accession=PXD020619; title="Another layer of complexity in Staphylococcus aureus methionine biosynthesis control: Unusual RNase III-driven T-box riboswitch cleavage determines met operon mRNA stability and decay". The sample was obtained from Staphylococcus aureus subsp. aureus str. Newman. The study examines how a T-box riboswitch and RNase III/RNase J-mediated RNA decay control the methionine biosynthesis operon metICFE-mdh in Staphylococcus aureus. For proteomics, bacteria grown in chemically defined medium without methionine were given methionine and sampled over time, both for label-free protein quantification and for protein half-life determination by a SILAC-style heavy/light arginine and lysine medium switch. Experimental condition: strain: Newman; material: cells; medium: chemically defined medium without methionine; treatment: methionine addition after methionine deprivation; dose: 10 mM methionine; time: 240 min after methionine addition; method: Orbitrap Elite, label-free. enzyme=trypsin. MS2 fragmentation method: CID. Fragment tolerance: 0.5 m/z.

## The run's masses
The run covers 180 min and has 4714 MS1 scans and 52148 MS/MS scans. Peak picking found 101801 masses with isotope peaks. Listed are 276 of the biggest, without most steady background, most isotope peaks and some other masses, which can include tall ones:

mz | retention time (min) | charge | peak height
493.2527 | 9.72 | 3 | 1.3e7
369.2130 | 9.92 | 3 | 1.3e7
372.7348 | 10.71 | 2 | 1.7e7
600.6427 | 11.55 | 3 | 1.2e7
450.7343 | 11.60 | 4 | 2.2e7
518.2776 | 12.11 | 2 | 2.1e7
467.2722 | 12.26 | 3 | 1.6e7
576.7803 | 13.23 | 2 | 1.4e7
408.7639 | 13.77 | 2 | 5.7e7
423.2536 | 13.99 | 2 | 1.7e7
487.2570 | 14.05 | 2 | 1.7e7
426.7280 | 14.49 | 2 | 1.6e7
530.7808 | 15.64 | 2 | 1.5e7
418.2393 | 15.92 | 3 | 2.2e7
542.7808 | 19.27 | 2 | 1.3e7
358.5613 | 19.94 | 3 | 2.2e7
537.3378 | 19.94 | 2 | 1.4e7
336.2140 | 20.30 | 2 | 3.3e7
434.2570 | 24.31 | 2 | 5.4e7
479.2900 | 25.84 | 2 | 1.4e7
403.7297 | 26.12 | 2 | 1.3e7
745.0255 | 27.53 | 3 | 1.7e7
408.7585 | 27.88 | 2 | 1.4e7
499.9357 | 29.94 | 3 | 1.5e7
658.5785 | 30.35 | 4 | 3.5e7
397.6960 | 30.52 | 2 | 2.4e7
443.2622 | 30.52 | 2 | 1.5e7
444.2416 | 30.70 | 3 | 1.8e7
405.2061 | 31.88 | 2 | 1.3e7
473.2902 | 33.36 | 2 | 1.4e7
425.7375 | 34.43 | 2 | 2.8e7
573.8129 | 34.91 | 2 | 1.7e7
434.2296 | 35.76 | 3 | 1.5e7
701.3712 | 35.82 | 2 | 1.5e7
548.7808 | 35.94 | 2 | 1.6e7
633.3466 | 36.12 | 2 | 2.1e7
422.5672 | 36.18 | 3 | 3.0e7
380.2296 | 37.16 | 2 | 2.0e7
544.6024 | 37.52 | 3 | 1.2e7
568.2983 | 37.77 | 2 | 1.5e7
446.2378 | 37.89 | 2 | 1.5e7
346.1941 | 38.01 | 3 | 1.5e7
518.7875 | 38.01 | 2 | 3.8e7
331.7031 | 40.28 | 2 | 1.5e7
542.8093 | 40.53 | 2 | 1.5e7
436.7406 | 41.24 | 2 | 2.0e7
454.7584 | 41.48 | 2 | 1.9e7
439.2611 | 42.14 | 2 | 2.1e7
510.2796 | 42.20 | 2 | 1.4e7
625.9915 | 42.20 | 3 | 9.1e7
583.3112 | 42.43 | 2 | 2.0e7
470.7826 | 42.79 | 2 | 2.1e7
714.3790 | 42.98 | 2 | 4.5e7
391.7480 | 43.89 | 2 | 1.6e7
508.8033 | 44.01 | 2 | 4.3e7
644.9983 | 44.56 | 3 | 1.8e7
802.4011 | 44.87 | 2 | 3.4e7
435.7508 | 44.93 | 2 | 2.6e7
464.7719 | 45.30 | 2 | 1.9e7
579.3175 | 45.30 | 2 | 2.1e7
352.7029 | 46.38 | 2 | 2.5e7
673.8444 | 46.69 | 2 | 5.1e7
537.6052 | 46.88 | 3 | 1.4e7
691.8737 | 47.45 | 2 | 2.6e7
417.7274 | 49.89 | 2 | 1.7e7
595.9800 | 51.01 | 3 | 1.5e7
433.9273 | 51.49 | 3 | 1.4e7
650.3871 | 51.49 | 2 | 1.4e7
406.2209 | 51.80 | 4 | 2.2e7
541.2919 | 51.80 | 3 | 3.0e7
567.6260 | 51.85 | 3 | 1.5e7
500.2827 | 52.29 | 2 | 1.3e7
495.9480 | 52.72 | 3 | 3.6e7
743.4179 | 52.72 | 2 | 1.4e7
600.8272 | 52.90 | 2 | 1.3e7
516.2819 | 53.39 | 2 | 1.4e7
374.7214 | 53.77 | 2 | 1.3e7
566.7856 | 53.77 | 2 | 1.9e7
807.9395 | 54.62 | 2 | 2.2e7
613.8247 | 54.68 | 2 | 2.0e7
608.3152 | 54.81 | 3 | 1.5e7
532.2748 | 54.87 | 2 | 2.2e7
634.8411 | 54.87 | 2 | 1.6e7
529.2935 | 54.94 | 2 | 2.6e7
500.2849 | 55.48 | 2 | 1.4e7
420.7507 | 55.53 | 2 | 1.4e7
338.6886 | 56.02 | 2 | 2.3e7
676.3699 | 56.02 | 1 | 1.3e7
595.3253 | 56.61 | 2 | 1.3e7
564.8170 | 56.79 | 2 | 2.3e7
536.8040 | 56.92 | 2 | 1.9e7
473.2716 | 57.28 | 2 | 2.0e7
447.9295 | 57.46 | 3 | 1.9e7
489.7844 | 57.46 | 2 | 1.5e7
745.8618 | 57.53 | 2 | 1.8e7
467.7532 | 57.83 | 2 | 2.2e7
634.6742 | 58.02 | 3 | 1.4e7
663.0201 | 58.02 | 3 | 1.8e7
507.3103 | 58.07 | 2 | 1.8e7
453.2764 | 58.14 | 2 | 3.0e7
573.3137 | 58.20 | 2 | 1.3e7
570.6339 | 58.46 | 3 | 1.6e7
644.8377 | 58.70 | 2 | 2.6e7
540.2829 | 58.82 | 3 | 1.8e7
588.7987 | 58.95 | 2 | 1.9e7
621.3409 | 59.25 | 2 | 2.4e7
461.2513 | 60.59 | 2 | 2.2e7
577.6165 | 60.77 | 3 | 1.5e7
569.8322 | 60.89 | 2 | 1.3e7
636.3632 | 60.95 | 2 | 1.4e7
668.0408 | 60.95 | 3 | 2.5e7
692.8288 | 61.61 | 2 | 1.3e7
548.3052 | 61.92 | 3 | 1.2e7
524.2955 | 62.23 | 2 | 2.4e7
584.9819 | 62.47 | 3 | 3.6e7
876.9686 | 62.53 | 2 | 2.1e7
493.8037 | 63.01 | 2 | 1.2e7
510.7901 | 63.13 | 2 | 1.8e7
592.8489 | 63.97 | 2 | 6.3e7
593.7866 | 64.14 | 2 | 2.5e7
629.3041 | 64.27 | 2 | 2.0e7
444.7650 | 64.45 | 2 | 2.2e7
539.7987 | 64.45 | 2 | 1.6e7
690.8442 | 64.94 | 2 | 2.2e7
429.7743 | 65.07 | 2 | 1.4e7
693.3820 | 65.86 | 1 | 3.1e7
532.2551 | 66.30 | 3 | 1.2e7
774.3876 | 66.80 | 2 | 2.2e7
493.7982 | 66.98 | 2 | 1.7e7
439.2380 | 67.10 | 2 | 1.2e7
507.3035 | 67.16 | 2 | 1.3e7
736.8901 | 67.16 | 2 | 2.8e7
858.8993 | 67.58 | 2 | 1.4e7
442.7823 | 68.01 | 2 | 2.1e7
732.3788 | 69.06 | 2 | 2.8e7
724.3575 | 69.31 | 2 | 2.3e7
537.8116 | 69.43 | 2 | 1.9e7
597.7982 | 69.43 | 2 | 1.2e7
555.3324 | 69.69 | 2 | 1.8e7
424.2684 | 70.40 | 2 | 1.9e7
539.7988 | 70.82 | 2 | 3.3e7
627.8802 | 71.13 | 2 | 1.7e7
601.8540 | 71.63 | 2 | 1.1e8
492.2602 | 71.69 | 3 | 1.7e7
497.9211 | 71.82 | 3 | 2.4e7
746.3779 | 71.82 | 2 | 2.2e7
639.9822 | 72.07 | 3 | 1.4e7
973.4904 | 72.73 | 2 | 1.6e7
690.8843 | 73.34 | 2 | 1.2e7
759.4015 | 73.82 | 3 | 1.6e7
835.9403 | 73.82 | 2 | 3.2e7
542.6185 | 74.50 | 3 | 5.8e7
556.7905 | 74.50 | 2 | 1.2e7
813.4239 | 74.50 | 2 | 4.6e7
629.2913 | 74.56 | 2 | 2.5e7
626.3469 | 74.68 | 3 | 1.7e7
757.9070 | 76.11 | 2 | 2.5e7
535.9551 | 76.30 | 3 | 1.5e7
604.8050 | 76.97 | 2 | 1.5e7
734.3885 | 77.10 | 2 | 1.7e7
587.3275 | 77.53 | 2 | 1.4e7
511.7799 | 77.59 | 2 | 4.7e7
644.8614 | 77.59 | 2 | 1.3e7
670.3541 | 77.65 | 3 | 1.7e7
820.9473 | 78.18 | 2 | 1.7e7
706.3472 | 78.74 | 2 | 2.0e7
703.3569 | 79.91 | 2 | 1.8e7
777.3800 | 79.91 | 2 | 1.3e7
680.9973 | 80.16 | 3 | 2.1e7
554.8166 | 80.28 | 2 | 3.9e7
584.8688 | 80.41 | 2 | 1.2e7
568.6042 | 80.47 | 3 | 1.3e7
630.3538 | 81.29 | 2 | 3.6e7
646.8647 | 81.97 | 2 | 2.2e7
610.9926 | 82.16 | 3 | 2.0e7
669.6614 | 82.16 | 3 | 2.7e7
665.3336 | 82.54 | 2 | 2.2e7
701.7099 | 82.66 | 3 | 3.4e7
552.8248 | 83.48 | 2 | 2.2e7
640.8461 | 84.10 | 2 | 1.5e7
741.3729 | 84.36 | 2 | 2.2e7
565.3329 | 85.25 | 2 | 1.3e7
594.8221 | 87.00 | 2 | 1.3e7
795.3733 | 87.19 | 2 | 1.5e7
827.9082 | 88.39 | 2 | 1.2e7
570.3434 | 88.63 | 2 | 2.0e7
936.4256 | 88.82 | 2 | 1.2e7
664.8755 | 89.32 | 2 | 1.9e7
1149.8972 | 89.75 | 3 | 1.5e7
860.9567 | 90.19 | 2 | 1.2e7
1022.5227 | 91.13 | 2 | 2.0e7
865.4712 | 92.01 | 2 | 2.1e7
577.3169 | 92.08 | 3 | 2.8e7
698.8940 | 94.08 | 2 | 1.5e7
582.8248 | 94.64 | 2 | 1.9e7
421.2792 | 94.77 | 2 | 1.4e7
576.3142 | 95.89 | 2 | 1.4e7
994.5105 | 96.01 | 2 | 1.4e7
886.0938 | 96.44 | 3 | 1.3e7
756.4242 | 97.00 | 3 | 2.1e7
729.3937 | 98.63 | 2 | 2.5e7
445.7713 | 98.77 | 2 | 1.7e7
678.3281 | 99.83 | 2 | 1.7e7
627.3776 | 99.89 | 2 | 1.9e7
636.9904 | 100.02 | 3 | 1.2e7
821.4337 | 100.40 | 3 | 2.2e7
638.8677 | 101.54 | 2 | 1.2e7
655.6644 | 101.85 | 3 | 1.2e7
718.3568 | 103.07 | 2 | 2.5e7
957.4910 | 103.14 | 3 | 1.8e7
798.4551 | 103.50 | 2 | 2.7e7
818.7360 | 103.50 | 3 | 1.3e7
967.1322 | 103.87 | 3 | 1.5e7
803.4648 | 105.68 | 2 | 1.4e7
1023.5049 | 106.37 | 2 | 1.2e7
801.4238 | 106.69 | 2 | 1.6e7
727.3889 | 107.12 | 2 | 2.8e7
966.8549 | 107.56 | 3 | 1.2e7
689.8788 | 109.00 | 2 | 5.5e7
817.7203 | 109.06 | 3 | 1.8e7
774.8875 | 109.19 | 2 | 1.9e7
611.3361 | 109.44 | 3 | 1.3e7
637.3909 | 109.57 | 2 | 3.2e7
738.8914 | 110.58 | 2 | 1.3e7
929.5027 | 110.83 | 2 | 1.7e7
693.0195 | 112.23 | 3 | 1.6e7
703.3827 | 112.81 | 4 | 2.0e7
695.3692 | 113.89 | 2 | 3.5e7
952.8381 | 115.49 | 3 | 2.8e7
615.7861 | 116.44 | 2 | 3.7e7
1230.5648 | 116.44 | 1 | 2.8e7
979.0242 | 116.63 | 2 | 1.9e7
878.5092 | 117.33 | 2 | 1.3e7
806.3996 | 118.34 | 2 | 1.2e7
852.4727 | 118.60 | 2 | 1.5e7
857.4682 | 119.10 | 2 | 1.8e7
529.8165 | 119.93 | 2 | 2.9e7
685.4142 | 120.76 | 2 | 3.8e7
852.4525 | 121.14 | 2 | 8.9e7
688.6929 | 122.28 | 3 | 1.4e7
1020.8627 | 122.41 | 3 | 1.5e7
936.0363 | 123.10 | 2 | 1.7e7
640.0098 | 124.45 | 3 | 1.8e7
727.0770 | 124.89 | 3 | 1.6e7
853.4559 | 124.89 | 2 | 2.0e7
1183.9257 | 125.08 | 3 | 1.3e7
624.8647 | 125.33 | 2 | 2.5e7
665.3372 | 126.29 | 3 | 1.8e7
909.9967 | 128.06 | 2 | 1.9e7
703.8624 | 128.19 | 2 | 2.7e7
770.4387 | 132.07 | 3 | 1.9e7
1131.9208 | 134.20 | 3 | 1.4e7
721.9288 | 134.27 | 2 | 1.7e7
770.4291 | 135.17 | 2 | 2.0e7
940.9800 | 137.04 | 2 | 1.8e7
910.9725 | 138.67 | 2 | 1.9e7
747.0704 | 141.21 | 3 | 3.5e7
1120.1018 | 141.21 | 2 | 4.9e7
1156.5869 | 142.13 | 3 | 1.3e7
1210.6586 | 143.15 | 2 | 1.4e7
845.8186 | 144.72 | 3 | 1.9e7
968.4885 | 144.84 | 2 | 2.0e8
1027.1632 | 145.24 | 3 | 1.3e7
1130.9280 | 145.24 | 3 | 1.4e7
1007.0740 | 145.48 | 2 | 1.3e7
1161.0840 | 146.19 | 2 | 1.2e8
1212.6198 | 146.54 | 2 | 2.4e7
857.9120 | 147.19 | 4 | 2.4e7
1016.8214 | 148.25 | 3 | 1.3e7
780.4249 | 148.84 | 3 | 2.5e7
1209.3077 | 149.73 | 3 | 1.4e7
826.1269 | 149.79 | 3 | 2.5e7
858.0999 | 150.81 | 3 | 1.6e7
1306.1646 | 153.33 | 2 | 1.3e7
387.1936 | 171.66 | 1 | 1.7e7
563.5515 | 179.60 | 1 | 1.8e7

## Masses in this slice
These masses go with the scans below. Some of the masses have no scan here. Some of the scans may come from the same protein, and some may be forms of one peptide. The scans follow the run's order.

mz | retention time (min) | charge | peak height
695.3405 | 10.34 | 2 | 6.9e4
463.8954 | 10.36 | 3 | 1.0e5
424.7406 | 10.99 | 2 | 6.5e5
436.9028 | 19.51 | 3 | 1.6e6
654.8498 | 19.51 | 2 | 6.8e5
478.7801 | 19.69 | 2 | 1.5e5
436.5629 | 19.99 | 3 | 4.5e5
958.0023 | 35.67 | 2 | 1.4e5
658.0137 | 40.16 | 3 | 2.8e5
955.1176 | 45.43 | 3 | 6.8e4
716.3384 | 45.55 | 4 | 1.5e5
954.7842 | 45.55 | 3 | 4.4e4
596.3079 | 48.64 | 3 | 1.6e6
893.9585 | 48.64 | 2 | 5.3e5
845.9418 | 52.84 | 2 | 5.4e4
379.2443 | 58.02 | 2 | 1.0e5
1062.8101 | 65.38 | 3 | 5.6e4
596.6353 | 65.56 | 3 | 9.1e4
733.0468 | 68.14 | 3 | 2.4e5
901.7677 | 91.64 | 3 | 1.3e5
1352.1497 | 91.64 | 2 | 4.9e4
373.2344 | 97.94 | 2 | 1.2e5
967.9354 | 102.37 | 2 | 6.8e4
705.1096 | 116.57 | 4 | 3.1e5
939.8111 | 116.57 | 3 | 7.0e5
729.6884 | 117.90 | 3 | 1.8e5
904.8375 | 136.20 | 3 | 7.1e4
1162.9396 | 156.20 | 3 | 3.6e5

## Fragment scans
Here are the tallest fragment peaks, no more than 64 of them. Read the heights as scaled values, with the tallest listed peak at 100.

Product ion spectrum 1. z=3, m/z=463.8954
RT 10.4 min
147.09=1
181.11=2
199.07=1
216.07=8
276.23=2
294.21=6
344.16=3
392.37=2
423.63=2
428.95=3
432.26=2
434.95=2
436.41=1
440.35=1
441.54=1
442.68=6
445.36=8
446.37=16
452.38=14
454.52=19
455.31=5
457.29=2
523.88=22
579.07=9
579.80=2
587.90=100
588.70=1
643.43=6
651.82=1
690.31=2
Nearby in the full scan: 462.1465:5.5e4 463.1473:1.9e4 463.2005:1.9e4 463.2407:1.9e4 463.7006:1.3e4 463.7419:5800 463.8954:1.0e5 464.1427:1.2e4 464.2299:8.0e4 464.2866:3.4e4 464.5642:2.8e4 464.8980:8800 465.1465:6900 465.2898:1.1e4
Explained peaks:
mz,ion
216.07,b2
344.16,b3
423.63,y6^2
523.88,y8^2
579.07,y9-18^2
587.90,y9^2
690.31,y5
Peptide candidates:
  SQQLSREEQER - 99%
From: Oligopeptidase F (NWMN_0870, A0A0H3KBV6)

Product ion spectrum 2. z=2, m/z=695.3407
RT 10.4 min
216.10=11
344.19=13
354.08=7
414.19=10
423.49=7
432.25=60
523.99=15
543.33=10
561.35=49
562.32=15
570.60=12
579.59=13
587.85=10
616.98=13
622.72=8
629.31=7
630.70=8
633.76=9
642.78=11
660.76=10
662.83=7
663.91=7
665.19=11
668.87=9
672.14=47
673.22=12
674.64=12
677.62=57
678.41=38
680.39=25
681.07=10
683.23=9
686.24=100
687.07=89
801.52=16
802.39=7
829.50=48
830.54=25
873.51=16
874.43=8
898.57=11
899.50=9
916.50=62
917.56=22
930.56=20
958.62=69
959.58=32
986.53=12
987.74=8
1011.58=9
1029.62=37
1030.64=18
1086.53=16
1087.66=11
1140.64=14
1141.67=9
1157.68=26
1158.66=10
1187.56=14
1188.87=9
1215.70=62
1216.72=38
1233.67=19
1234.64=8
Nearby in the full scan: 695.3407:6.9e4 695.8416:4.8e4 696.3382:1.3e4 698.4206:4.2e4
Same neutral mass as scan 1, at another charge and at about the same time. Shared peaks include scan 1's b2, b3, y8^2 and y9^2.
Explained peaks:
mz,ion
216.10,b2
344.19,b3
414.19,y3-18
432.25,y3
523.99,y8^2
543.33,y4-18
561.35,y4
562.32,y4+i
587.85,y9^2
686.24,prec-18^2
829.50,b7
830.54,b7+i
958.62,b8
959.58,b8+i
1086.53,b9
1087.66,b9+i
1157.68,y9-17
1158.66,y9-17+i
1215.70,b10
1216.72,b10+i
Peptide candidates:
  SQQLSREEQER - 99%
From: Oligopeptidase F (NWMN_0870, A0A0H3KBV6)

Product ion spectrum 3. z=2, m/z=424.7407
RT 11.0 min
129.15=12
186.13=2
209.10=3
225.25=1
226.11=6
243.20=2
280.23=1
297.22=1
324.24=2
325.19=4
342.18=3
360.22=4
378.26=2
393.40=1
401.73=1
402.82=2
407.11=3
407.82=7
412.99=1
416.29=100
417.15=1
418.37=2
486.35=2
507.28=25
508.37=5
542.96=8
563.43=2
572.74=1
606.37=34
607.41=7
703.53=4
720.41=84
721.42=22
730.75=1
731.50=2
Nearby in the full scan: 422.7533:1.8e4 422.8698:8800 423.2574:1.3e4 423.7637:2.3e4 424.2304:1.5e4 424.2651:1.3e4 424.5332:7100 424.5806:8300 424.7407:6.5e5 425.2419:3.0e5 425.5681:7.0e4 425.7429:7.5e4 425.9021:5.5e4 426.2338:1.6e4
Explained peaks:
mz,ion
226.11,b2-17
324.24,b3-18
325.19,b3-17
360.22,y3
507.28,y4
508.37,y4+i
606.37,y5
607.41,y5+i
720.41,y6
721.42,y6+i
Peptide candidates:
  KNVFNAR - 99%
From: Oligopeptidase F (NWMN_0870, A0A0H3KBV6)

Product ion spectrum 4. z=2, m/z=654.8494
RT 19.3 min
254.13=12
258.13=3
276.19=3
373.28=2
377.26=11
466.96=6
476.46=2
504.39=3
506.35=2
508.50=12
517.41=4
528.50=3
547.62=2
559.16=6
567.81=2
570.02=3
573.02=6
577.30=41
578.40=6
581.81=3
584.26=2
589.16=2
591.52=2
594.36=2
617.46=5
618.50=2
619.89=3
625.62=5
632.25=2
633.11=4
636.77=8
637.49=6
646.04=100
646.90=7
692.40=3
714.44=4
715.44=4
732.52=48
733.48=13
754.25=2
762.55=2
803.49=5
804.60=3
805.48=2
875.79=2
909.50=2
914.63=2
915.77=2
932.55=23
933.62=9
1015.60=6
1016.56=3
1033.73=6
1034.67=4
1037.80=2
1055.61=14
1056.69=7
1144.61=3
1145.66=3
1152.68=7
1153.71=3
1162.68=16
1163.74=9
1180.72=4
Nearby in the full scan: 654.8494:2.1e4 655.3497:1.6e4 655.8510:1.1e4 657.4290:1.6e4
Explained peaks:
mz,ion
254.13,b2
258.13,y2-18
276.19,y2
373.28,b3-18
377.26,y3
504.39,b4
506.35,y4
508.50,b9-18^2
528.50,y9^2
577.30,y5
578.40,y5+i
617.46,b5
618.50,b5+i
646.04,prec-18^2
692.40,y6
714.44,b6-18
715.44,b6-17
732.52,b6
733.48,b6+i
803.49,b7
804.60,b7+i
914.63,b8-18
932.55,b8
933.62,b8+i
1015.60,b9-18
1033.73,b9
1034.67,b9+i
1055.61,y9
1056.69,y9+i
1144.61,b10-18
1152.68,y10
1153.71,y10+i
1162.68,b10
1163.74,b10+i
Peptide candidates:
  RPHILDAETEK - 99%
From: Oligopeptidase F (NWMN_0870, A0A0H3KBV6)

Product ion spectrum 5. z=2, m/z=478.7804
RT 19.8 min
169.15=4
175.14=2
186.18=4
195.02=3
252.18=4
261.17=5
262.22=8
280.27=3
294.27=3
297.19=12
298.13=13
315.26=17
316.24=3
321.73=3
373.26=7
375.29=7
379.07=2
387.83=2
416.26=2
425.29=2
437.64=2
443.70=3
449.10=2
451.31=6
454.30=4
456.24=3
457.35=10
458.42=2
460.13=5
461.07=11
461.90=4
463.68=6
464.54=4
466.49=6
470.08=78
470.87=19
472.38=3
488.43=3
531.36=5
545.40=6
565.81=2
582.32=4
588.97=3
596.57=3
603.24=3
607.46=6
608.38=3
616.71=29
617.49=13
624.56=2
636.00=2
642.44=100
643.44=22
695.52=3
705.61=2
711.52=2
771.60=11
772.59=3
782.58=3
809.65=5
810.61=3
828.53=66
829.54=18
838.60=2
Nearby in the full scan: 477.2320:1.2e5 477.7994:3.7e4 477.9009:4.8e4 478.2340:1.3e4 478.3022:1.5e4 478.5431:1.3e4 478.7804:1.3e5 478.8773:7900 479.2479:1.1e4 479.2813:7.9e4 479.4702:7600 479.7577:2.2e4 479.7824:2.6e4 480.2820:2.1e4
Explained peaks:
mz,ion
169.15,b2-17
175.14,y1
186.18,b2
262.22,y2
297.19,b3-18
298.13,b3-17
315.26,b3
375.29,y3
451.31,b5-18
470.08,prec-18^2
488.43,y4
545.40,y5
582.32,b6
642.44,y6
643.44,y6+i
695.52,b7
771.60,y7
772.59,y7+i
782.58,b8
828.53,y8
829.54,y8+i
Peptide candidates:
  KGEPGLLSR - 95%
  KGEPGLISR - 5%
The sequence fits with Ile and with Leu.
From: Glycine betaine transporter 1 (NWMN_1261, A0A0H3K8I4)

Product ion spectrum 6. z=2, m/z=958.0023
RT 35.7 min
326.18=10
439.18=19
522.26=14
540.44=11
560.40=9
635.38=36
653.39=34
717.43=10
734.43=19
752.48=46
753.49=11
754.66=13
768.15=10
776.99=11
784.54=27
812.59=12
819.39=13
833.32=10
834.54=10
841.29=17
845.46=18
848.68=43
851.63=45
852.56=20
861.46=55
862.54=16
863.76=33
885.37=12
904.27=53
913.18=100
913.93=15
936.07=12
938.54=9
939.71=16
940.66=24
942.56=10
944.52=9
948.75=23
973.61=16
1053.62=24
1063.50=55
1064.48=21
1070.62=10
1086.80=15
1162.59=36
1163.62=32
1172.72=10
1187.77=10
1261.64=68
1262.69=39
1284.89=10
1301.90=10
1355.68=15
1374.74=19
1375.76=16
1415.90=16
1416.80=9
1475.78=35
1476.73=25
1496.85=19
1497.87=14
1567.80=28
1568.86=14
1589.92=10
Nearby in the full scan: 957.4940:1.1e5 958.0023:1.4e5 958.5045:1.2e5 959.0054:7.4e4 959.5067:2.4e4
Explained peaks:
mz,ion
560.40,y5
776.99,y15^2
841.29,y17^2
845.46,y8
942.56,b9
973.61,y10
1053.62,b11-17
1070.62,b11
1086.80,y11
1187.77,y12
1301.90,y13
1355.68,b14
1415.90,y14
1416.80,y14+i
Peptide candidates:
  AYGAHNNTLGATLAGEVKK - 99%
From: Oligopeptidase F (NWMN_0870, A0A0H3KBV6)

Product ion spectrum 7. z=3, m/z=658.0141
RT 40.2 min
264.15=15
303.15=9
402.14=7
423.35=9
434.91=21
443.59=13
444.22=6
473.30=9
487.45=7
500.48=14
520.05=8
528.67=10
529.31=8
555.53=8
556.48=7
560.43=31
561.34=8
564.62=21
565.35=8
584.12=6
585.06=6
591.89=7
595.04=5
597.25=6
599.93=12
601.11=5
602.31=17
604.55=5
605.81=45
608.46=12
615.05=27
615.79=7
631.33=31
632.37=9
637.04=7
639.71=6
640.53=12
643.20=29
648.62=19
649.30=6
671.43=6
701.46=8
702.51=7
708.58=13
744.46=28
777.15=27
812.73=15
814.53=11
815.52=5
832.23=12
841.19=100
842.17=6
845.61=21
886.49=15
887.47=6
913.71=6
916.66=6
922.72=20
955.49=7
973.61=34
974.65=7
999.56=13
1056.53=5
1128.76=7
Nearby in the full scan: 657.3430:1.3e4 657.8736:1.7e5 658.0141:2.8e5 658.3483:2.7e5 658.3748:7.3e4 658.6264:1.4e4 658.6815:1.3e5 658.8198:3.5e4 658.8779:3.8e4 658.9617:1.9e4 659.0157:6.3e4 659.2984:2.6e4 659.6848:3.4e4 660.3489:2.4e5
Relative to scan 6, the neutral mass is about 57.03 Da heavier. Recurring here: scan 6's y5, y8, y10, y15^2 and y17^2. Moved by the same mass: that scan's b9 to 999.56.
Explained peaks:
mz,ion
264.15,a2
423.35,y8^2
434.91,y13^3 or b8-18^2
487.45,y10^2
500.48,b9^2
560.43,y5
561.34,y5+i
564.62,b11^2
605.81,b12-18^2
615.05,b12^2
631.33,y6
632.37,y6+i
708.58,y14^2
744.46,y7
777.15,y15^2
812.73,y16^2
832.23,y17-18^2
841.19,y17^2
845.61,y8
886.49,b8
887.47,b8+i
916.66,y9
922.72,y18^2
973.61,y10
974.65,y10+i
999.56,b9
1056.53,b10
Peptide candidates:
  [Carbamidomethyl]-AYGAHNNTLGATLAGEVKK - 85%
  none of these - 15%
From: Oligopeptidase F (NWMN_0870, A0A0H3KBV6)

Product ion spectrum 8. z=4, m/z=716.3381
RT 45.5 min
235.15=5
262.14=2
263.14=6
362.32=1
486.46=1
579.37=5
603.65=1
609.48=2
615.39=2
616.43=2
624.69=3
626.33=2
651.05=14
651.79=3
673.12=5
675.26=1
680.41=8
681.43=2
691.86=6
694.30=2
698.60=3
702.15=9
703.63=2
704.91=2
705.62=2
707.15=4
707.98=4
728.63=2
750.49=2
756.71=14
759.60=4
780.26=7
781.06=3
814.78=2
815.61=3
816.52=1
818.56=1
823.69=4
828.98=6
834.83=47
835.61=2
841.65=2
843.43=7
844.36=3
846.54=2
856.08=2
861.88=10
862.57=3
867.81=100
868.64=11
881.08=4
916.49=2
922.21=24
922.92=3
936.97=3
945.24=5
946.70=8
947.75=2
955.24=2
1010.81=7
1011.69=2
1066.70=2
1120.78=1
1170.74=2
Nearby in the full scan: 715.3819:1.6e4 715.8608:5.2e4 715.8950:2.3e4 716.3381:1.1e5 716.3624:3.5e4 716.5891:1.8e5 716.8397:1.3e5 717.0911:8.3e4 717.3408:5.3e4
Explained peaks:
mz,ion
235.15,a2
263.14,b2
579.37,y5
609.48,b10^2
680.41,y6
681.43,y6+i
702.15,y12^2
756.71,y19^3
759.60,y13^2
834.83,y21^3
843.43,y7
844.36,y7+i
867.81,y22^3 or b22^3
881.08,y15^2
922.21,y23^3
945.24,y16^2
1010.81,b17^2
Peptide candidates:
  VYVYAHLKQDQDTTNDKYTGMESR - 99%
From: Oligopeptidase F (NWMN_0870, A0A0H3KBV6)

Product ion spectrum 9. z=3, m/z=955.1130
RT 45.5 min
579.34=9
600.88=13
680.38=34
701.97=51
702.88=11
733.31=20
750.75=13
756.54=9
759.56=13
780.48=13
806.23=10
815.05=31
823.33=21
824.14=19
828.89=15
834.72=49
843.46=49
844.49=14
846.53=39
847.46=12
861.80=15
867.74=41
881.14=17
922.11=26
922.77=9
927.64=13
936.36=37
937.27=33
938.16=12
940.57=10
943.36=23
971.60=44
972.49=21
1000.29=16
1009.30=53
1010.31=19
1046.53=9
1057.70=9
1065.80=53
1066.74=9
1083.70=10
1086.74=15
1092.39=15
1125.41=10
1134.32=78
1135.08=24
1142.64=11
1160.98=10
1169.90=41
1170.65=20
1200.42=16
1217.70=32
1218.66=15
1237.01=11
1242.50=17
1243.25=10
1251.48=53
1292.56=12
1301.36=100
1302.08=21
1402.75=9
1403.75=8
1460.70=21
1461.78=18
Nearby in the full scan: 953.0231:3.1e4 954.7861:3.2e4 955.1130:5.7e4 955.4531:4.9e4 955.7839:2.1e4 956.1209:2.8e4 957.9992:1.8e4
Relative to scan 8, this peptide measures about 0.99 Da heavier. Recurring here: scan 8's y5, y6, y7, y12^2 and y13^2.
Explained peaks:
mz,ion
579.34,y5
600.88,y10^2 or b10-18^2
680.38,y6
701.97,y12^2
759.56,y13^2
843.46,y7
844.49,y7+i
846.53,b7
847.46,b7+i
971.60,y8
972.49,y8+i
1009.30,y17^2
1065.80,y18^2
1083.70,b18-18^2
1134.32,b19-18^2 or y19^2
1169.90,y20^2
1251.48,y21^2
1301.36,y22^2
1402.75,y12
1403.75,y12+i
Peptide candidates:
  VYVYAHLKQ[Deamidated]DQDTTNDKYTGMESR - 50%
  VYVYAHLKQDQ[Deamidated]DTTNDKYTGMESR - 25%
  VYVYAHLKQDQDTTN[Deamidated]DKYTGMESR - 15%
The fragments leave the site open.
From: Oligopeptidase F (NWMN_0870, A0A0H3KBV6)

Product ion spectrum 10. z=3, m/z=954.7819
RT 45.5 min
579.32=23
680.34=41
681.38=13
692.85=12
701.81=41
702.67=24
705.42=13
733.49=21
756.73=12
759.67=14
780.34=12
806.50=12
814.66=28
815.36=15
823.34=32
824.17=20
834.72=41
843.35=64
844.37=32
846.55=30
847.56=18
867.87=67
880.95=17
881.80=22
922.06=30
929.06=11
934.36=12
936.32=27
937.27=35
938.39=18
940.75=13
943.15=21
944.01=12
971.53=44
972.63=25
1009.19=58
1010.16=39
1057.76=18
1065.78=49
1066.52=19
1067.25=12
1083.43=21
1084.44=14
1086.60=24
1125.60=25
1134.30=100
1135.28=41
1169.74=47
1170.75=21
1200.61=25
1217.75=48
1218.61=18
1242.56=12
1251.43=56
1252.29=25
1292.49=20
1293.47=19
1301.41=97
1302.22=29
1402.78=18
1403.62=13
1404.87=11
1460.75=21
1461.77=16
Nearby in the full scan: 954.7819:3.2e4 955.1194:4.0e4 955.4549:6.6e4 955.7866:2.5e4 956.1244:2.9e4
Same neutral mass as scan 8, at another charge and at about the same time. Recurring here: that scan's y5, y6, y7, y12^2, y13^2, y15^2 and y21^3.
Explained peaks:
mz,ion
579.32,y5
680.34,y6
681.38,y6+i
701.81,y12^2
733.49,b6
759.67,y13^2
780.34,y20^3
823.34,y14^2
834.72,y21^3
843.35,y7
844.37,y7+i
846.55,b7
847.56,b7+i
867.87,b22^3 or y22^3
880.95,y15^2
971.53,y8
972.63,y8+i
1009.19,y17^2
1065.78,y18^2
1086.60,y9
1134.30,y19^2
1169.74,y20^2
1200.61,y10
1217.75,b10
1218.61,b10+i
1251.43,y21^2
1301.41,b22^2
1402.78,y12
1403.62,y12+i
1460.75,b12
1461.77,b12+i
Peptide candidates:
  VYVYAHLKQDQDTTNDKYTGMESR - 99%
From: Oligopeptidase F (NWMN_0870, A0A0H3KBV6)

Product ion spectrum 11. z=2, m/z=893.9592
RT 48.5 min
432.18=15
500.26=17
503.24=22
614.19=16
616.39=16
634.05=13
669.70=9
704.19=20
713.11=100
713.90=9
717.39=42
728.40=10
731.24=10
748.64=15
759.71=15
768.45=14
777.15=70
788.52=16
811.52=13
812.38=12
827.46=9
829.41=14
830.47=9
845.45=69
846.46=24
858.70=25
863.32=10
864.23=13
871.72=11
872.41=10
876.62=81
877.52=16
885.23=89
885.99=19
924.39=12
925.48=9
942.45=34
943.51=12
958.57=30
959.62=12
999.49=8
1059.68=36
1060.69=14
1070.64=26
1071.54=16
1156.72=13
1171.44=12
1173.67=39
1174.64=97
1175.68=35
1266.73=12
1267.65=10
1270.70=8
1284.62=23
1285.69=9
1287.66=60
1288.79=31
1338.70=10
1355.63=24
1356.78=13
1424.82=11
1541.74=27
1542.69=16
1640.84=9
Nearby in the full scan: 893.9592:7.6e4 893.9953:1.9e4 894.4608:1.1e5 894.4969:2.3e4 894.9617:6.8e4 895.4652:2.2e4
Against scan 6, this peptide measures about 128.09 Da lighter. The peaks in common include that scan's b9, b11 and b14. Shifted by that mass: that scan's y5 to 432.18 (y4 here), y8 to 717.39 (y7 here), y10 to 845.45 (y9 here), y11 to 958.57 (y10 here), y12 to 1059.68 (y11 here).
Explained peaks:
mz,ion
432.18,y4
500.26,b5
503.24,y5
614.19,b6
616.39,y6
713.11,y14^2
717.39,y7
728.40,b7
748.64,y15^2
777.15,y16^2
788.52,y8
827.46,y9-18
829.41,b8
830.47,b8+i
845.45,y9
846.46,y9+i
858.70,y17^2
885.23,prec-18^2
924.39,b9-18
925.48,b9-18+i
942.45,b9
943.51,b9+i
958.57,y10
959.62,y10+i
999.49,b10
1059.68,y11
1060.69,y11+i
1070.64,b11
1071.54,b11+i
1171.44,b12
1173.67,y12
1270.70,y13-17
1284.62,b13
1285.69,b13+i
1287.66,y13
1288.79,y13+i
1338.70,b14-17
1355.63,b14
1356.78,b14+i
1424.82,y14
1541.74,b16
1542.69,b16+i
1640.84,b17
Peptide candidates:
  AYGAHNNTLGATLAGEVK - 99%
From: Oligopeptidase F (NWMN_0870, A0A0H3KBV6)

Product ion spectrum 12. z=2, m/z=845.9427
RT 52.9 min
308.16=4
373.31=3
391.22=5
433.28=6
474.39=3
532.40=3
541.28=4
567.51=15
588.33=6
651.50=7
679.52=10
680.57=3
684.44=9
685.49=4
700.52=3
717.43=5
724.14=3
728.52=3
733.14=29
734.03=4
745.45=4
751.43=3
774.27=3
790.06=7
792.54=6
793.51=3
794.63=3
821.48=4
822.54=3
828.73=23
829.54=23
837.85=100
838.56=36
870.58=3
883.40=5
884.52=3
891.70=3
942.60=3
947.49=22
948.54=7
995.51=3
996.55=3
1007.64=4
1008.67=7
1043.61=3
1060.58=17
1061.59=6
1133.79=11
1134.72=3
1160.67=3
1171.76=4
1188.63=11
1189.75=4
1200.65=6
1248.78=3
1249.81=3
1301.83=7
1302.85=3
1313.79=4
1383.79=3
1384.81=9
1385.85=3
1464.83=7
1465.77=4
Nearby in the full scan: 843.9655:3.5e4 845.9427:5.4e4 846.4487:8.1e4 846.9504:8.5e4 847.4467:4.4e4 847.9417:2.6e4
Explained peaks:
mz,ion
308.16,b2
373.31,y3
684.44,y6
685.49,y6+i
821.48,b7
837.85,prec-17^2
870.58,y8
1007.64,b9
1383.79,y13
Peptide candidates:
  [Carbamidomethyl]-IHAIEEAGEPLTPTR - 20%
  IH[Carbamidomethyl]AIEEAGEPLTPTR - 5%
  none of these - 75%
The fragments leave the site open.
From: Oligopeptidase F (NWMN_0870, A0A0H3KBV6), if the peptide is right

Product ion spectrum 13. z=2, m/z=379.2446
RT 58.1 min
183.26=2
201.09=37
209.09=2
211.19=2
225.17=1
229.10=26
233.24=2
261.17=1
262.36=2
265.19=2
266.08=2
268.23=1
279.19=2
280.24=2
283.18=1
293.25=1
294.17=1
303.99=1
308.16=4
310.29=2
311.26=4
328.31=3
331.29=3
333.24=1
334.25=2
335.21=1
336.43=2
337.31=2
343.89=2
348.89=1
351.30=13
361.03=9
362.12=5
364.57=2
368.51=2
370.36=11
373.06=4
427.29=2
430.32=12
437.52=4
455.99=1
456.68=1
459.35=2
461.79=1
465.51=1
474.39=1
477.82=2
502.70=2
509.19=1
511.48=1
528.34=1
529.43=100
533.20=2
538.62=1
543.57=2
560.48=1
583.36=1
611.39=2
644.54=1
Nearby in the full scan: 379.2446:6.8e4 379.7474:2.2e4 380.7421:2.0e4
Explained peaks:
mz,ion
201.09,a2
229.10,b2
265.19,y5^2
310.29,b3-18
328.31,b3
331.29,y3
370.36,prec-18^2
430.32,y4
529.43,y5
611.39,b6
Peptide candidates:
  DIVVLAK - 45%
  none of these - 55%
From: Aldo/keto reductase family protein (NWMN_2104, A0A0H3KEC0), if the peptide is right

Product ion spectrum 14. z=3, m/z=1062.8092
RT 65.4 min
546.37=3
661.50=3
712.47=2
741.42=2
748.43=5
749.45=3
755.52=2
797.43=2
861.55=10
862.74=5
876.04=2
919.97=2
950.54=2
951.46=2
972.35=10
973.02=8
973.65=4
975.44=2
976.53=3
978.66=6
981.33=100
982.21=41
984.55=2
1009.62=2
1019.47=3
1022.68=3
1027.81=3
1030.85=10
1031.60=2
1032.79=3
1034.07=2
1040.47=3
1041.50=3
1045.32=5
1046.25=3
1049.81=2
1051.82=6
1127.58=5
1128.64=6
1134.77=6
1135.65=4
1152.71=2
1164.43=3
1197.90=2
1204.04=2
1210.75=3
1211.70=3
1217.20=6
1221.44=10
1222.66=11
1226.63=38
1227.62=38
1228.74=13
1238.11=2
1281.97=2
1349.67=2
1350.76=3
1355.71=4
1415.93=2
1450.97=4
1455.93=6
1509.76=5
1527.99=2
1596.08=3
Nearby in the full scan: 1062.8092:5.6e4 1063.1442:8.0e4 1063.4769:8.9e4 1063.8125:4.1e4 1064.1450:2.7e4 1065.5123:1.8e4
Explained peaks:
mz,ion
546.37,y4
661.50,y5
748.43,y6
861.55,y7
862.74,y7+i
972.35,y18-18^2 or y18-17^2
976.53,y8
981.33,y18^2
1030.85,y19^2
1127.58,b9
1226.63,b10
1349.67,y12
Peptide candidates:
  YNSNFEKEDVPNASNQQSASDLSDEELR - 90%
From: DUF2977 domain-containing protein (NWMN_1033, A0A0H3K7J4)

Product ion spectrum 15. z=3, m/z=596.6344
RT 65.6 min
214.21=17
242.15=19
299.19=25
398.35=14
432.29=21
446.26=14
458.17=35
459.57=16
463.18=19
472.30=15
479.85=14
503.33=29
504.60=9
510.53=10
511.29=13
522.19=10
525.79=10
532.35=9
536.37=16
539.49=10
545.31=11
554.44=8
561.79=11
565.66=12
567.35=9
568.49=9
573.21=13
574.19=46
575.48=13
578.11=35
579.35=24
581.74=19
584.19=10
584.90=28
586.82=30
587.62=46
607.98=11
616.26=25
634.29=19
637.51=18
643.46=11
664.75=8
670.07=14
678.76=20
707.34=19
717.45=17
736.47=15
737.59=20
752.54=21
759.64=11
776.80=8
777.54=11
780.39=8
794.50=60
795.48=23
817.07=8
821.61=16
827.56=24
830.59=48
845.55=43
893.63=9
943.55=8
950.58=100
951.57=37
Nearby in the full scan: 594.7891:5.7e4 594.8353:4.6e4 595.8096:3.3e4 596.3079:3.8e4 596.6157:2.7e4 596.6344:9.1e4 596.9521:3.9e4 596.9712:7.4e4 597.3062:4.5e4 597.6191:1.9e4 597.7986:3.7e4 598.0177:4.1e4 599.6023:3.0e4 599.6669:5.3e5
Explained peaks:
mz,ion
432.29,y4
472.30,b9^2 or a5
479.85,y10^2
503.33,y5
536.37,b11^2
586.82,b12^2
587.62,y12^2
616.26,y6
643.46,b13^2
707.34,b15^2
717.45,y7
777.54,y16^2
821.61,b17^2
845.55,y9
943.55,b9
Peptide candidates:
  AYGAHNN[Deamidated]TLGATLAGEVK - 50%
  AYGAHN[Deamidated]NTLGATLAGEVK - 45%
The fragments leave the site open.
From: Oligopeptidase F (NWMN_0870, A0A0H3KBV6)

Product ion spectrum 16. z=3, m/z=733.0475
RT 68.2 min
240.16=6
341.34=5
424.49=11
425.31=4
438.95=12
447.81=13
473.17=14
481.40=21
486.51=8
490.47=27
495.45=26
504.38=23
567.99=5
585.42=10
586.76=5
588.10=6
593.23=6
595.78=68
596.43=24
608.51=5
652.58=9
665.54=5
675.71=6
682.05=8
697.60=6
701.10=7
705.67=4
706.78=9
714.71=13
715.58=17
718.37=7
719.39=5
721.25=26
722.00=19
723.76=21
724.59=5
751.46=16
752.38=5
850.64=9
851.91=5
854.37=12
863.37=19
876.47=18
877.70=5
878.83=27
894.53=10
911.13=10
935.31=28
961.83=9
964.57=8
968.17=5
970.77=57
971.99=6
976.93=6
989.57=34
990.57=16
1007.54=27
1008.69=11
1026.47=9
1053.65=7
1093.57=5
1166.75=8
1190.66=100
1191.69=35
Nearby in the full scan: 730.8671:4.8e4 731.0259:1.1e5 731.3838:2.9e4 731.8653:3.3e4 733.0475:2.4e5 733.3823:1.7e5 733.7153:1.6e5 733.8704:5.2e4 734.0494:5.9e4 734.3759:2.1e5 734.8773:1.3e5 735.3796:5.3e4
Explained peaks:
mz,ion
240.16,b2-18
341.34,y3-18
447.81,b8^2
473.17,y4
495.45,b9-18^2
504.38,b9^2
595.78,y10^2
608.51,b11-18^2
652.58,y11^2
665.54,b12-18^2
721.25,y12^2
723.76,b13^2
751.46,y6
752.38,y6+i
850.64,y7
863.37,b15^2
876.47,b8-18
878.83,y15^2
894.53,b8
911.13,b16-18^2
935.31,y16^2
964.57,y8
970.77,y17^2
989.57,b9-18
990.57,b9-18+i
1007.54,b9
1008.69,b9+i
1093.57,y9
1190.66,y10
1191.69,y10+i
Peptide candidates:
  EKALSNNHIPENVYDNLVK - 99%
From: Oligopeptidase F (NWMN_0870, A0A0H3KBV6)

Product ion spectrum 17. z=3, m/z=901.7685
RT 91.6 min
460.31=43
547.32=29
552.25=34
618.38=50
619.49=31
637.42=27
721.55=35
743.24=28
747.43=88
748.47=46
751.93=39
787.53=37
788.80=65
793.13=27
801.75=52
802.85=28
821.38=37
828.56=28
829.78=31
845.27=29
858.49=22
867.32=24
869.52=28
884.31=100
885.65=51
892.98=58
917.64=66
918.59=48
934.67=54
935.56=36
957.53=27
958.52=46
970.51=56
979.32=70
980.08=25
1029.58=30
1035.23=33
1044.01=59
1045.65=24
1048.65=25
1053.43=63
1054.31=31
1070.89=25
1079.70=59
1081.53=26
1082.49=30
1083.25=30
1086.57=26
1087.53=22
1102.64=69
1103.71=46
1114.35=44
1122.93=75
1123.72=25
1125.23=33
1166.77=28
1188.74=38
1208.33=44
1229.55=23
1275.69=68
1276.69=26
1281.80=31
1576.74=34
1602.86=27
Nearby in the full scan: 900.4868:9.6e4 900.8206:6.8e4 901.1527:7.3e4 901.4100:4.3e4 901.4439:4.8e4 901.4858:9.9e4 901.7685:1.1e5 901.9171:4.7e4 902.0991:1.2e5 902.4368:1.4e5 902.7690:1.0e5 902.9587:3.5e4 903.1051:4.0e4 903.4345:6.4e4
Explained peaks:
mz,ion
460.31,y4
547.32,y5
618.38,y6
747.43,y7
748.47,y7+i
751.93,b13^2
801.75,b14^2
917.64,y9
918.59,y9+i
979.32,b18^2
1029.58,b9
1045.65,y10
1102.64,y11
1103.71,y11+i
1122.93,b21^2
Peptide candidates:
  HIDTAQSYLNETEVGQGIEASGIDR - 90%
From: Aldo/keto reductase family protein (NWMN_2104, A0A0H3KEC0)

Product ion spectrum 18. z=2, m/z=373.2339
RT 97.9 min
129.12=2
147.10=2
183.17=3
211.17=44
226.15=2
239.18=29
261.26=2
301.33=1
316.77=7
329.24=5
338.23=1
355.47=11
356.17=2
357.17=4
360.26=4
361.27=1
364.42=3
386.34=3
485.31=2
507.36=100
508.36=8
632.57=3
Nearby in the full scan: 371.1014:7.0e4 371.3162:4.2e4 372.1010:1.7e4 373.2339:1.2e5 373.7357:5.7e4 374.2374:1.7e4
Explained peaks: -
Peptide candidates: no confident match

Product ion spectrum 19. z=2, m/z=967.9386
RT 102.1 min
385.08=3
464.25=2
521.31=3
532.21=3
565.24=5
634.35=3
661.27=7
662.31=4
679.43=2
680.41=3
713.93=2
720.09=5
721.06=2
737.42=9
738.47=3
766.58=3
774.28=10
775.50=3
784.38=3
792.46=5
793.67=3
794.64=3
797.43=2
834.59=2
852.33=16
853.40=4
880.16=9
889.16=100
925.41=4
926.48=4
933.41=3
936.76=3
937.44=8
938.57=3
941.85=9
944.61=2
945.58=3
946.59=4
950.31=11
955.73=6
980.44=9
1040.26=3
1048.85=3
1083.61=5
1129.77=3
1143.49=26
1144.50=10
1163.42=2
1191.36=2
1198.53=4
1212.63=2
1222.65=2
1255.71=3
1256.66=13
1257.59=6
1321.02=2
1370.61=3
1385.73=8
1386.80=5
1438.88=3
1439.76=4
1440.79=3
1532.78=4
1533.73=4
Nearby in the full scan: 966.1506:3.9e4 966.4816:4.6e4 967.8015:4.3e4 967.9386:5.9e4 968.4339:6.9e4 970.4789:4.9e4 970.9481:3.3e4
Explained peaks:
mz,ion
464.25,y4
565.24,y5
679.43,b6
680.41,y6
737.42,y7
738.47,y7+i
792.46,b7
852.33,y8
853.40,y8+i
880.16,y15-18^2
889.16,y15^2
937.44,b8-18
938.57,b8-18+i
980.44,y9
1083.61,b9
1143.49,y10
1144.50,y10+i
1198.53,b10
1255.71,b11
1256.66,y11
1257.59,y11+i
1370.61,b12
1385.73,y12
1386.80,y12+i
1532.78,y13
1533.73,y13+i
Peptide candidates:
  SAPFFELYQDGDTTSEK - 99%
From: AraC effector-binding domain-containing protein (NWMN_2334, A0A0H3KEW2)

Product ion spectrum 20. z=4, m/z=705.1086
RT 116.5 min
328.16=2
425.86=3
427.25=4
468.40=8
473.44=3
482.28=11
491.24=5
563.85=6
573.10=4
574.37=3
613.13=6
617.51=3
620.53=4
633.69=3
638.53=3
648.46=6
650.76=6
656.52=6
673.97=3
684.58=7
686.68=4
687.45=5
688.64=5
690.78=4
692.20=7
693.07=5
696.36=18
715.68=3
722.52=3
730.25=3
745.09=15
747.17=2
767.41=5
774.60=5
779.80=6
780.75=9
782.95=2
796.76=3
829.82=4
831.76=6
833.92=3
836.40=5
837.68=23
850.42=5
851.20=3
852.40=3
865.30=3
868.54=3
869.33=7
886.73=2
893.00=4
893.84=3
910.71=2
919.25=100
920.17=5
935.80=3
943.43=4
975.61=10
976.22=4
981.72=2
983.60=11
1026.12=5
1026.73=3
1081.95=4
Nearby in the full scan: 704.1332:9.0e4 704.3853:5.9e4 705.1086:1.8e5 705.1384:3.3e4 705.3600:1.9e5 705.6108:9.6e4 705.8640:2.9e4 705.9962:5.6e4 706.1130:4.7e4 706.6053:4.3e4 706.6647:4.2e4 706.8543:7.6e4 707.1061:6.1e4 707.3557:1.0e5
Explained peaks:
mz,ion
482.28,b10-18^2
745.09,y13^2
767.41,b8
780.75,y14^2
837.68,y15^2 or y23^3
919.25,y16^2
975.61,y17^2
Peptide candidates:
  GHIGDSAETLYNALELEDTLGTKLEK - 90%
From: Oligopeptidase F (NWMN_0870, A0A0H3KBV6)

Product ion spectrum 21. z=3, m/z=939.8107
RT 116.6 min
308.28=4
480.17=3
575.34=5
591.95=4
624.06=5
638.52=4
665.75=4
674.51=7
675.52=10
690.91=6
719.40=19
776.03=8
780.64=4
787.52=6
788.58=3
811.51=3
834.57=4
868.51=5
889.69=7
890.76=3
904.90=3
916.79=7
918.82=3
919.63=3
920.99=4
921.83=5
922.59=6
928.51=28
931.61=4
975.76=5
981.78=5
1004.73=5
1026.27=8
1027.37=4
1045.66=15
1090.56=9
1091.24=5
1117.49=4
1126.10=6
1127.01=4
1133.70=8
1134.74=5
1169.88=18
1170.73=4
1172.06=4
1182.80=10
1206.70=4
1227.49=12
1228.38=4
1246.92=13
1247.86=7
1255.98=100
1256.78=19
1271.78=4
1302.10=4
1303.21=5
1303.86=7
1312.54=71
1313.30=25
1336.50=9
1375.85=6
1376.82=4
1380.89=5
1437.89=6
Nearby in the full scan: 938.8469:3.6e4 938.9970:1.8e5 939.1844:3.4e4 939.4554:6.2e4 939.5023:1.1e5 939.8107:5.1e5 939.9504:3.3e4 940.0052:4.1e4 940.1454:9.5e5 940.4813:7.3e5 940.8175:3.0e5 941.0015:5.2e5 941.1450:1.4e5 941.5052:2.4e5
Explained peaks:
mz,ion
308.28,b3
624.06,y11^2
638.52,b7
675.52,y6
780.64,y14^2
868.51,b9
889.69,y8
890.76,y8+i
975.76,y17^2
1004.73,y9
1026.27,y18^2
1090.56,y19^2
1126.10,y20^2
1133.70,y10
1134.74,y10+i
1169.88,y21^2
1227.49,y22^2
1246.92,y11 or y23-18^2
1255.98,y23^2
1271.78,b24^2
1312.54,y24^2
1336.50,b25^2
1375.85,y12
1376.82,y12+i
1380.89,y25^2
Peptide candidates:
  GHIGDSAETLYNALELEDTLGTKLEK - 99%
From: Oligopeptidase F (NWMN_0870, A0A0H3KBV6)

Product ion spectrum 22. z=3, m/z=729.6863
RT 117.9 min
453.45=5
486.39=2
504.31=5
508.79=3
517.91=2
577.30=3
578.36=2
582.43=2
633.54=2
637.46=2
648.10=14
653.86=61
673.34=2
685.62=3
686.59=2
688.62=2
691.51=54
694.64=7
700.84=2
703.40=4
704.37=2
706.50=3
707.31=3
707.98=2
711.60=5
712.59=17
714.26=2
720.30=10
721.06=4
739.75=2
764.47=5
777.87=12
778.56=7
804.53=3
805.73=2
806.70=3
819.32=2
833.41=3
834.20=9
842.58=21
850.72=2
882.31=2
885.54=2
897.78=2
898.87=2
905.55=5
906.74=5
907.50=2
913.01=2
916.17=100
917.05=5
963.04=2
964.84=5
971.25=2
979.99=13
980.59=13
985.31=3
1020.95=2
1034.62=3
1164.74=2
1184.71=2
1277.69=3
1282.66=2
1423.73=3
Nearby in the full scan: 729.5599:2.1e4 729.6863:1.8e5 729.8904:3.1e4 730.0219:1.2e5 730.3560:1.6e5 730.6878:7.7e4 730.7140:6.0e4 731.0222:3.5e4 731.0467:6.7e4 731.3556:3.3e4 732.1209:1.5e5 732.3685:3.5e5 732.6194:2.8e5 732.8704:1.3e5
Explained peaks:
mz,ion
486.39,b4-18
504.31,b4
517.91,y8^2
582.43,y9^2
648.10,y15-18^3 or y15-17^3
653.86,y15^3
691.51,y16^3
706.50,y5
712.59,y11^2
764.47,b6
777.87,y12^2
842.58,y13^2
905.55,y7
916.17,y14^2
979.99,y15^2
1020.95,b16^2
1034.62,y8
1282.66,b10
1423.73,y11
Peptide candidates:
  DIKFEMPYEEAKEWMLK - 99%
From: Oligopeptidase F (NWMN_0870, A0A0H3KBV6)

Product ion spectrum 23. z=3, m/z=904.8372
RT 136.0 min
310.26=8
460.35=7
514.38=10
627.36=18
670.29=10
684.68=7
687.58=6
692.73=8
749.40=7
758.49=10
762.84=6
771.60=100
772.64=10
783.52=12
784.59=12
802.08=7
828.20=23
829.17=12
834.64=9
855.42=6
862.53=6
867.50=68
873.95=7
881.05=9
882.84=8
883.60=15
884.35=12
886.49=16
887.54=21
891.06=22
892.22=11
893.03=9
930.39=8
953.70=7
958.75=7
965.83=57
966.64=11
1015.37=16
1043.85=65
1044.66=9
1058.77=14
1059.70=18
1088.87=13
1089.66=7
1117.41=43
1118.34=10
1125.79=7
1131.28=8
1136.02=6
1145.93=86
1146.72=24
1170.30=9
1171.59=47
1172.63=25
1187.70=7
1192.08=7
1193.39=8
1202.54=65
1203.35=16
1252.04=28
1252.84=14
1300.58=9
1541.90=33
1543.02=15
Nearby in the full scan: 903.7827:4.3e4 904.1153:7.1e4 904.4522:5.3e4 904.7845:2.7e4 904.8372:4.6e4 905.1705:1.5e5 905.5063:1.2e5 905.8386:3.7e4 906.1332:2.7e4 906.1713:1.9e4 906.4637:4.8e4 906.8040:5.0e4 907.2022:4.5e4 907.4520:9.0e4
Explained peaks:
mz,ion
310.26,b3
460.35,y4
627.36,b6
684.68,b7
687.58,y6
758.49,y7
771.60,y14^2
783.52,b8
802.08,y22^3
828.20,y15^2
867.50,y24^3
887.54,y8
930.39,b9
958.75,y9
965.83,y17^2
1015.37,y18^2
1043.85,y19^2
1058.77,b10
1059.70,y10
1117.41,y20^2
1145.93,y21^2
1171.59,b11
1172.63,b11+i
1187.70,y11
1192.08,b22^2
1193.39,y22-18^2
1202.54,y22^2
1252.04,y23^2
1300.58,y24^2
1541.90,y14
1543.02,y14+i
Peptide candidates:
  IPVLGFGVFQIPQEQTAEAVKEAIK - 99%
From: Aldo/keto reductase family protein (NWMN_2104, A0A0H3KEC0)

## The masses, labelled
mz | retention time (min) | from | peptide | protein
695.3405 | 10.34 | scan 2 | SQQLSREEQER | Oligopeptidase F (A0A0H3KBV6)
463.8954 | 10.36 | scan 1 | SQQLSREEQER | Oligopeptidase F (A0A0H3KBV6)
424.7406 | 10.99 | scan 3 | KNVFNAR | Oligopeptidase F (A0A0H3KBV6)
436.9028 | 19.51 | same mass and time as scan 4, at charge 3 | RPHILDAETEK | Oligopeptidase F (A0A0H3KBV6)
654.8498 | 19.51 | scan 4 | RPHILDAETEK | Oligopeptidase F (A0A0H3KBV6)
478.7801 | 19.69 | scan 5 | KGEPGLLSR | Glycine betaine transporter 1 (A0A0H3K8I4)
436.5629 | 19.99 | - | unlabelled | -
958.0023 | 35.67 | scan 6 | AYGAHNNTLGATLAGEVKK | Oligopeptidase F (A0A0H3KBV6)
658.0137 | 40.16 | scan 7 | [Carbamidomethyl]-AYGAHNNTLGATLAGEVKK | Oligopeptidase F (A0A0H3KBV6)
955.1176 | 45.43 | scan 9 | VYVYAHLKQ[Deamidated]DQDTTNDKYTGMESR (site uncertain) | Oligopeptidase F (A0A0H3KBV6)
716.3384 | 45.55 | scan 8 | VYVYAHLKQDQDTTNDKYTGMESR | Oligopeptidase F (A0A0H3KBV6)
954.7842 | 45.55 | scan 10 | VYVYAHLKQDQDTTNDKYTGMESR | Oligopeptidase F (A0A0H3KBV6)
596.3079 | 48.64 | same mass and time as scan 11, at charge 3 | AYGAHNNTLGATLAGEVK | Oligopeptidase F (A0A0H3KBV6)
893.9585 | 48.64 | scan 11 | AYGAHNNTLGATLAGEVK | Oligopeptidase F (A0A0H3KBV6)
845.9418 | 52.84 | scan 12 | [Carbamidomethyl]-IHAIEEAGEPLTPTR (only a guess) | Oligopeptidase F (A0A0H3KBV6), if the peptide is right
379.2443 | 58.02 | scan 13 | DIVVLAK (only a guess) | Aldo/keto reductase family protein (A0A0H3KEC0), if the peptide is right
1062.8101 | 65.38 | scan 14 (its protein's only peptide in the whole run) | YNSNFEKEDVPNASNQQSASDLSDEELR | DUF2977 domain-containing protein (A0A0H3K7J4) (rests on one peptide)
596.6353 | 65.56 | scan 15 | AYGAHNN[Deamidated]TLGATLAGEVK (site uncertain) | Oligopeptidase F (A0A0H3KBV6)
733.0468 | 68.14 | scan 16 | EKALSNNHIPENVYDNLVK | Oligopeptidase F (A0A0H3KBV6)
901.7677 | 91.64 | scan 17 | HIDTAQSYLNETEVGQGIEASGIDR | Aldo/keto reductase family protein (A0A0H3KEC0)
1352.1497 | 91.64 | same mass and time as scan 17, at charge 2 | HIDTAQSYLNETEVGQGIEASGIDR | Aldo/keto reductase family protein (A0A0H3KEC0)
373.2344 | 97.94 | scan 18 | unlabelled | -
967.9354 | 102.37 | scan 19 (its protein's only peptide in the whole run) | SAPFFELYQDGDTTSEK | AraC effector-binding domain-containing protein (A0A0H3KEW2) (rests on one peptide)
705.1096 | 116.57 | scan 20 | GHIGDSAETLYNALELEDTLGTKLEK | Oligopeptidase F (A0A0H3KBV6)
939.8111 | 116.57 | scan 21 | GHIGDSAETLYNALELEDTLGTKLEK | Oligopeptidase F (A0A0H3KBV6)
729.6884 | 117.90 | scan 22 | DIKFEMPYEEAKEWMLK | Oligopeptidase F (A0A0H3KBV6)
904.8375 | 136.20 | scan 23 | IPVLGFGVFQIPQEQTAEAVKEAIK | Aldo/keto reductase family protein (A0A0H3KEC0)
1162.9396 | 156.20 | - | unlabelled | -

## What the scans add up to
- Scans 1, 2, 3, 4, 6, 7, 8, 9, 10, 11, 15, 16, 20, 21 and 22: 9 peptides of Oligopeptidase F (NWMN_0870, A0A0H3KBV6). These scans cover residues 2-12, 50-99, 150-160, 226-250, 259-277 and 314-330 of its 602 residues. Scan 12 may belong here too.
- Scans 17 and 23: 2 peptides of Aldo/keto reductase family protein (NWMN_2104, A0A0H3KEC0). These scans cover residues 12-36 and 41-65 of its 282 residues. Scan 13 may belong here too.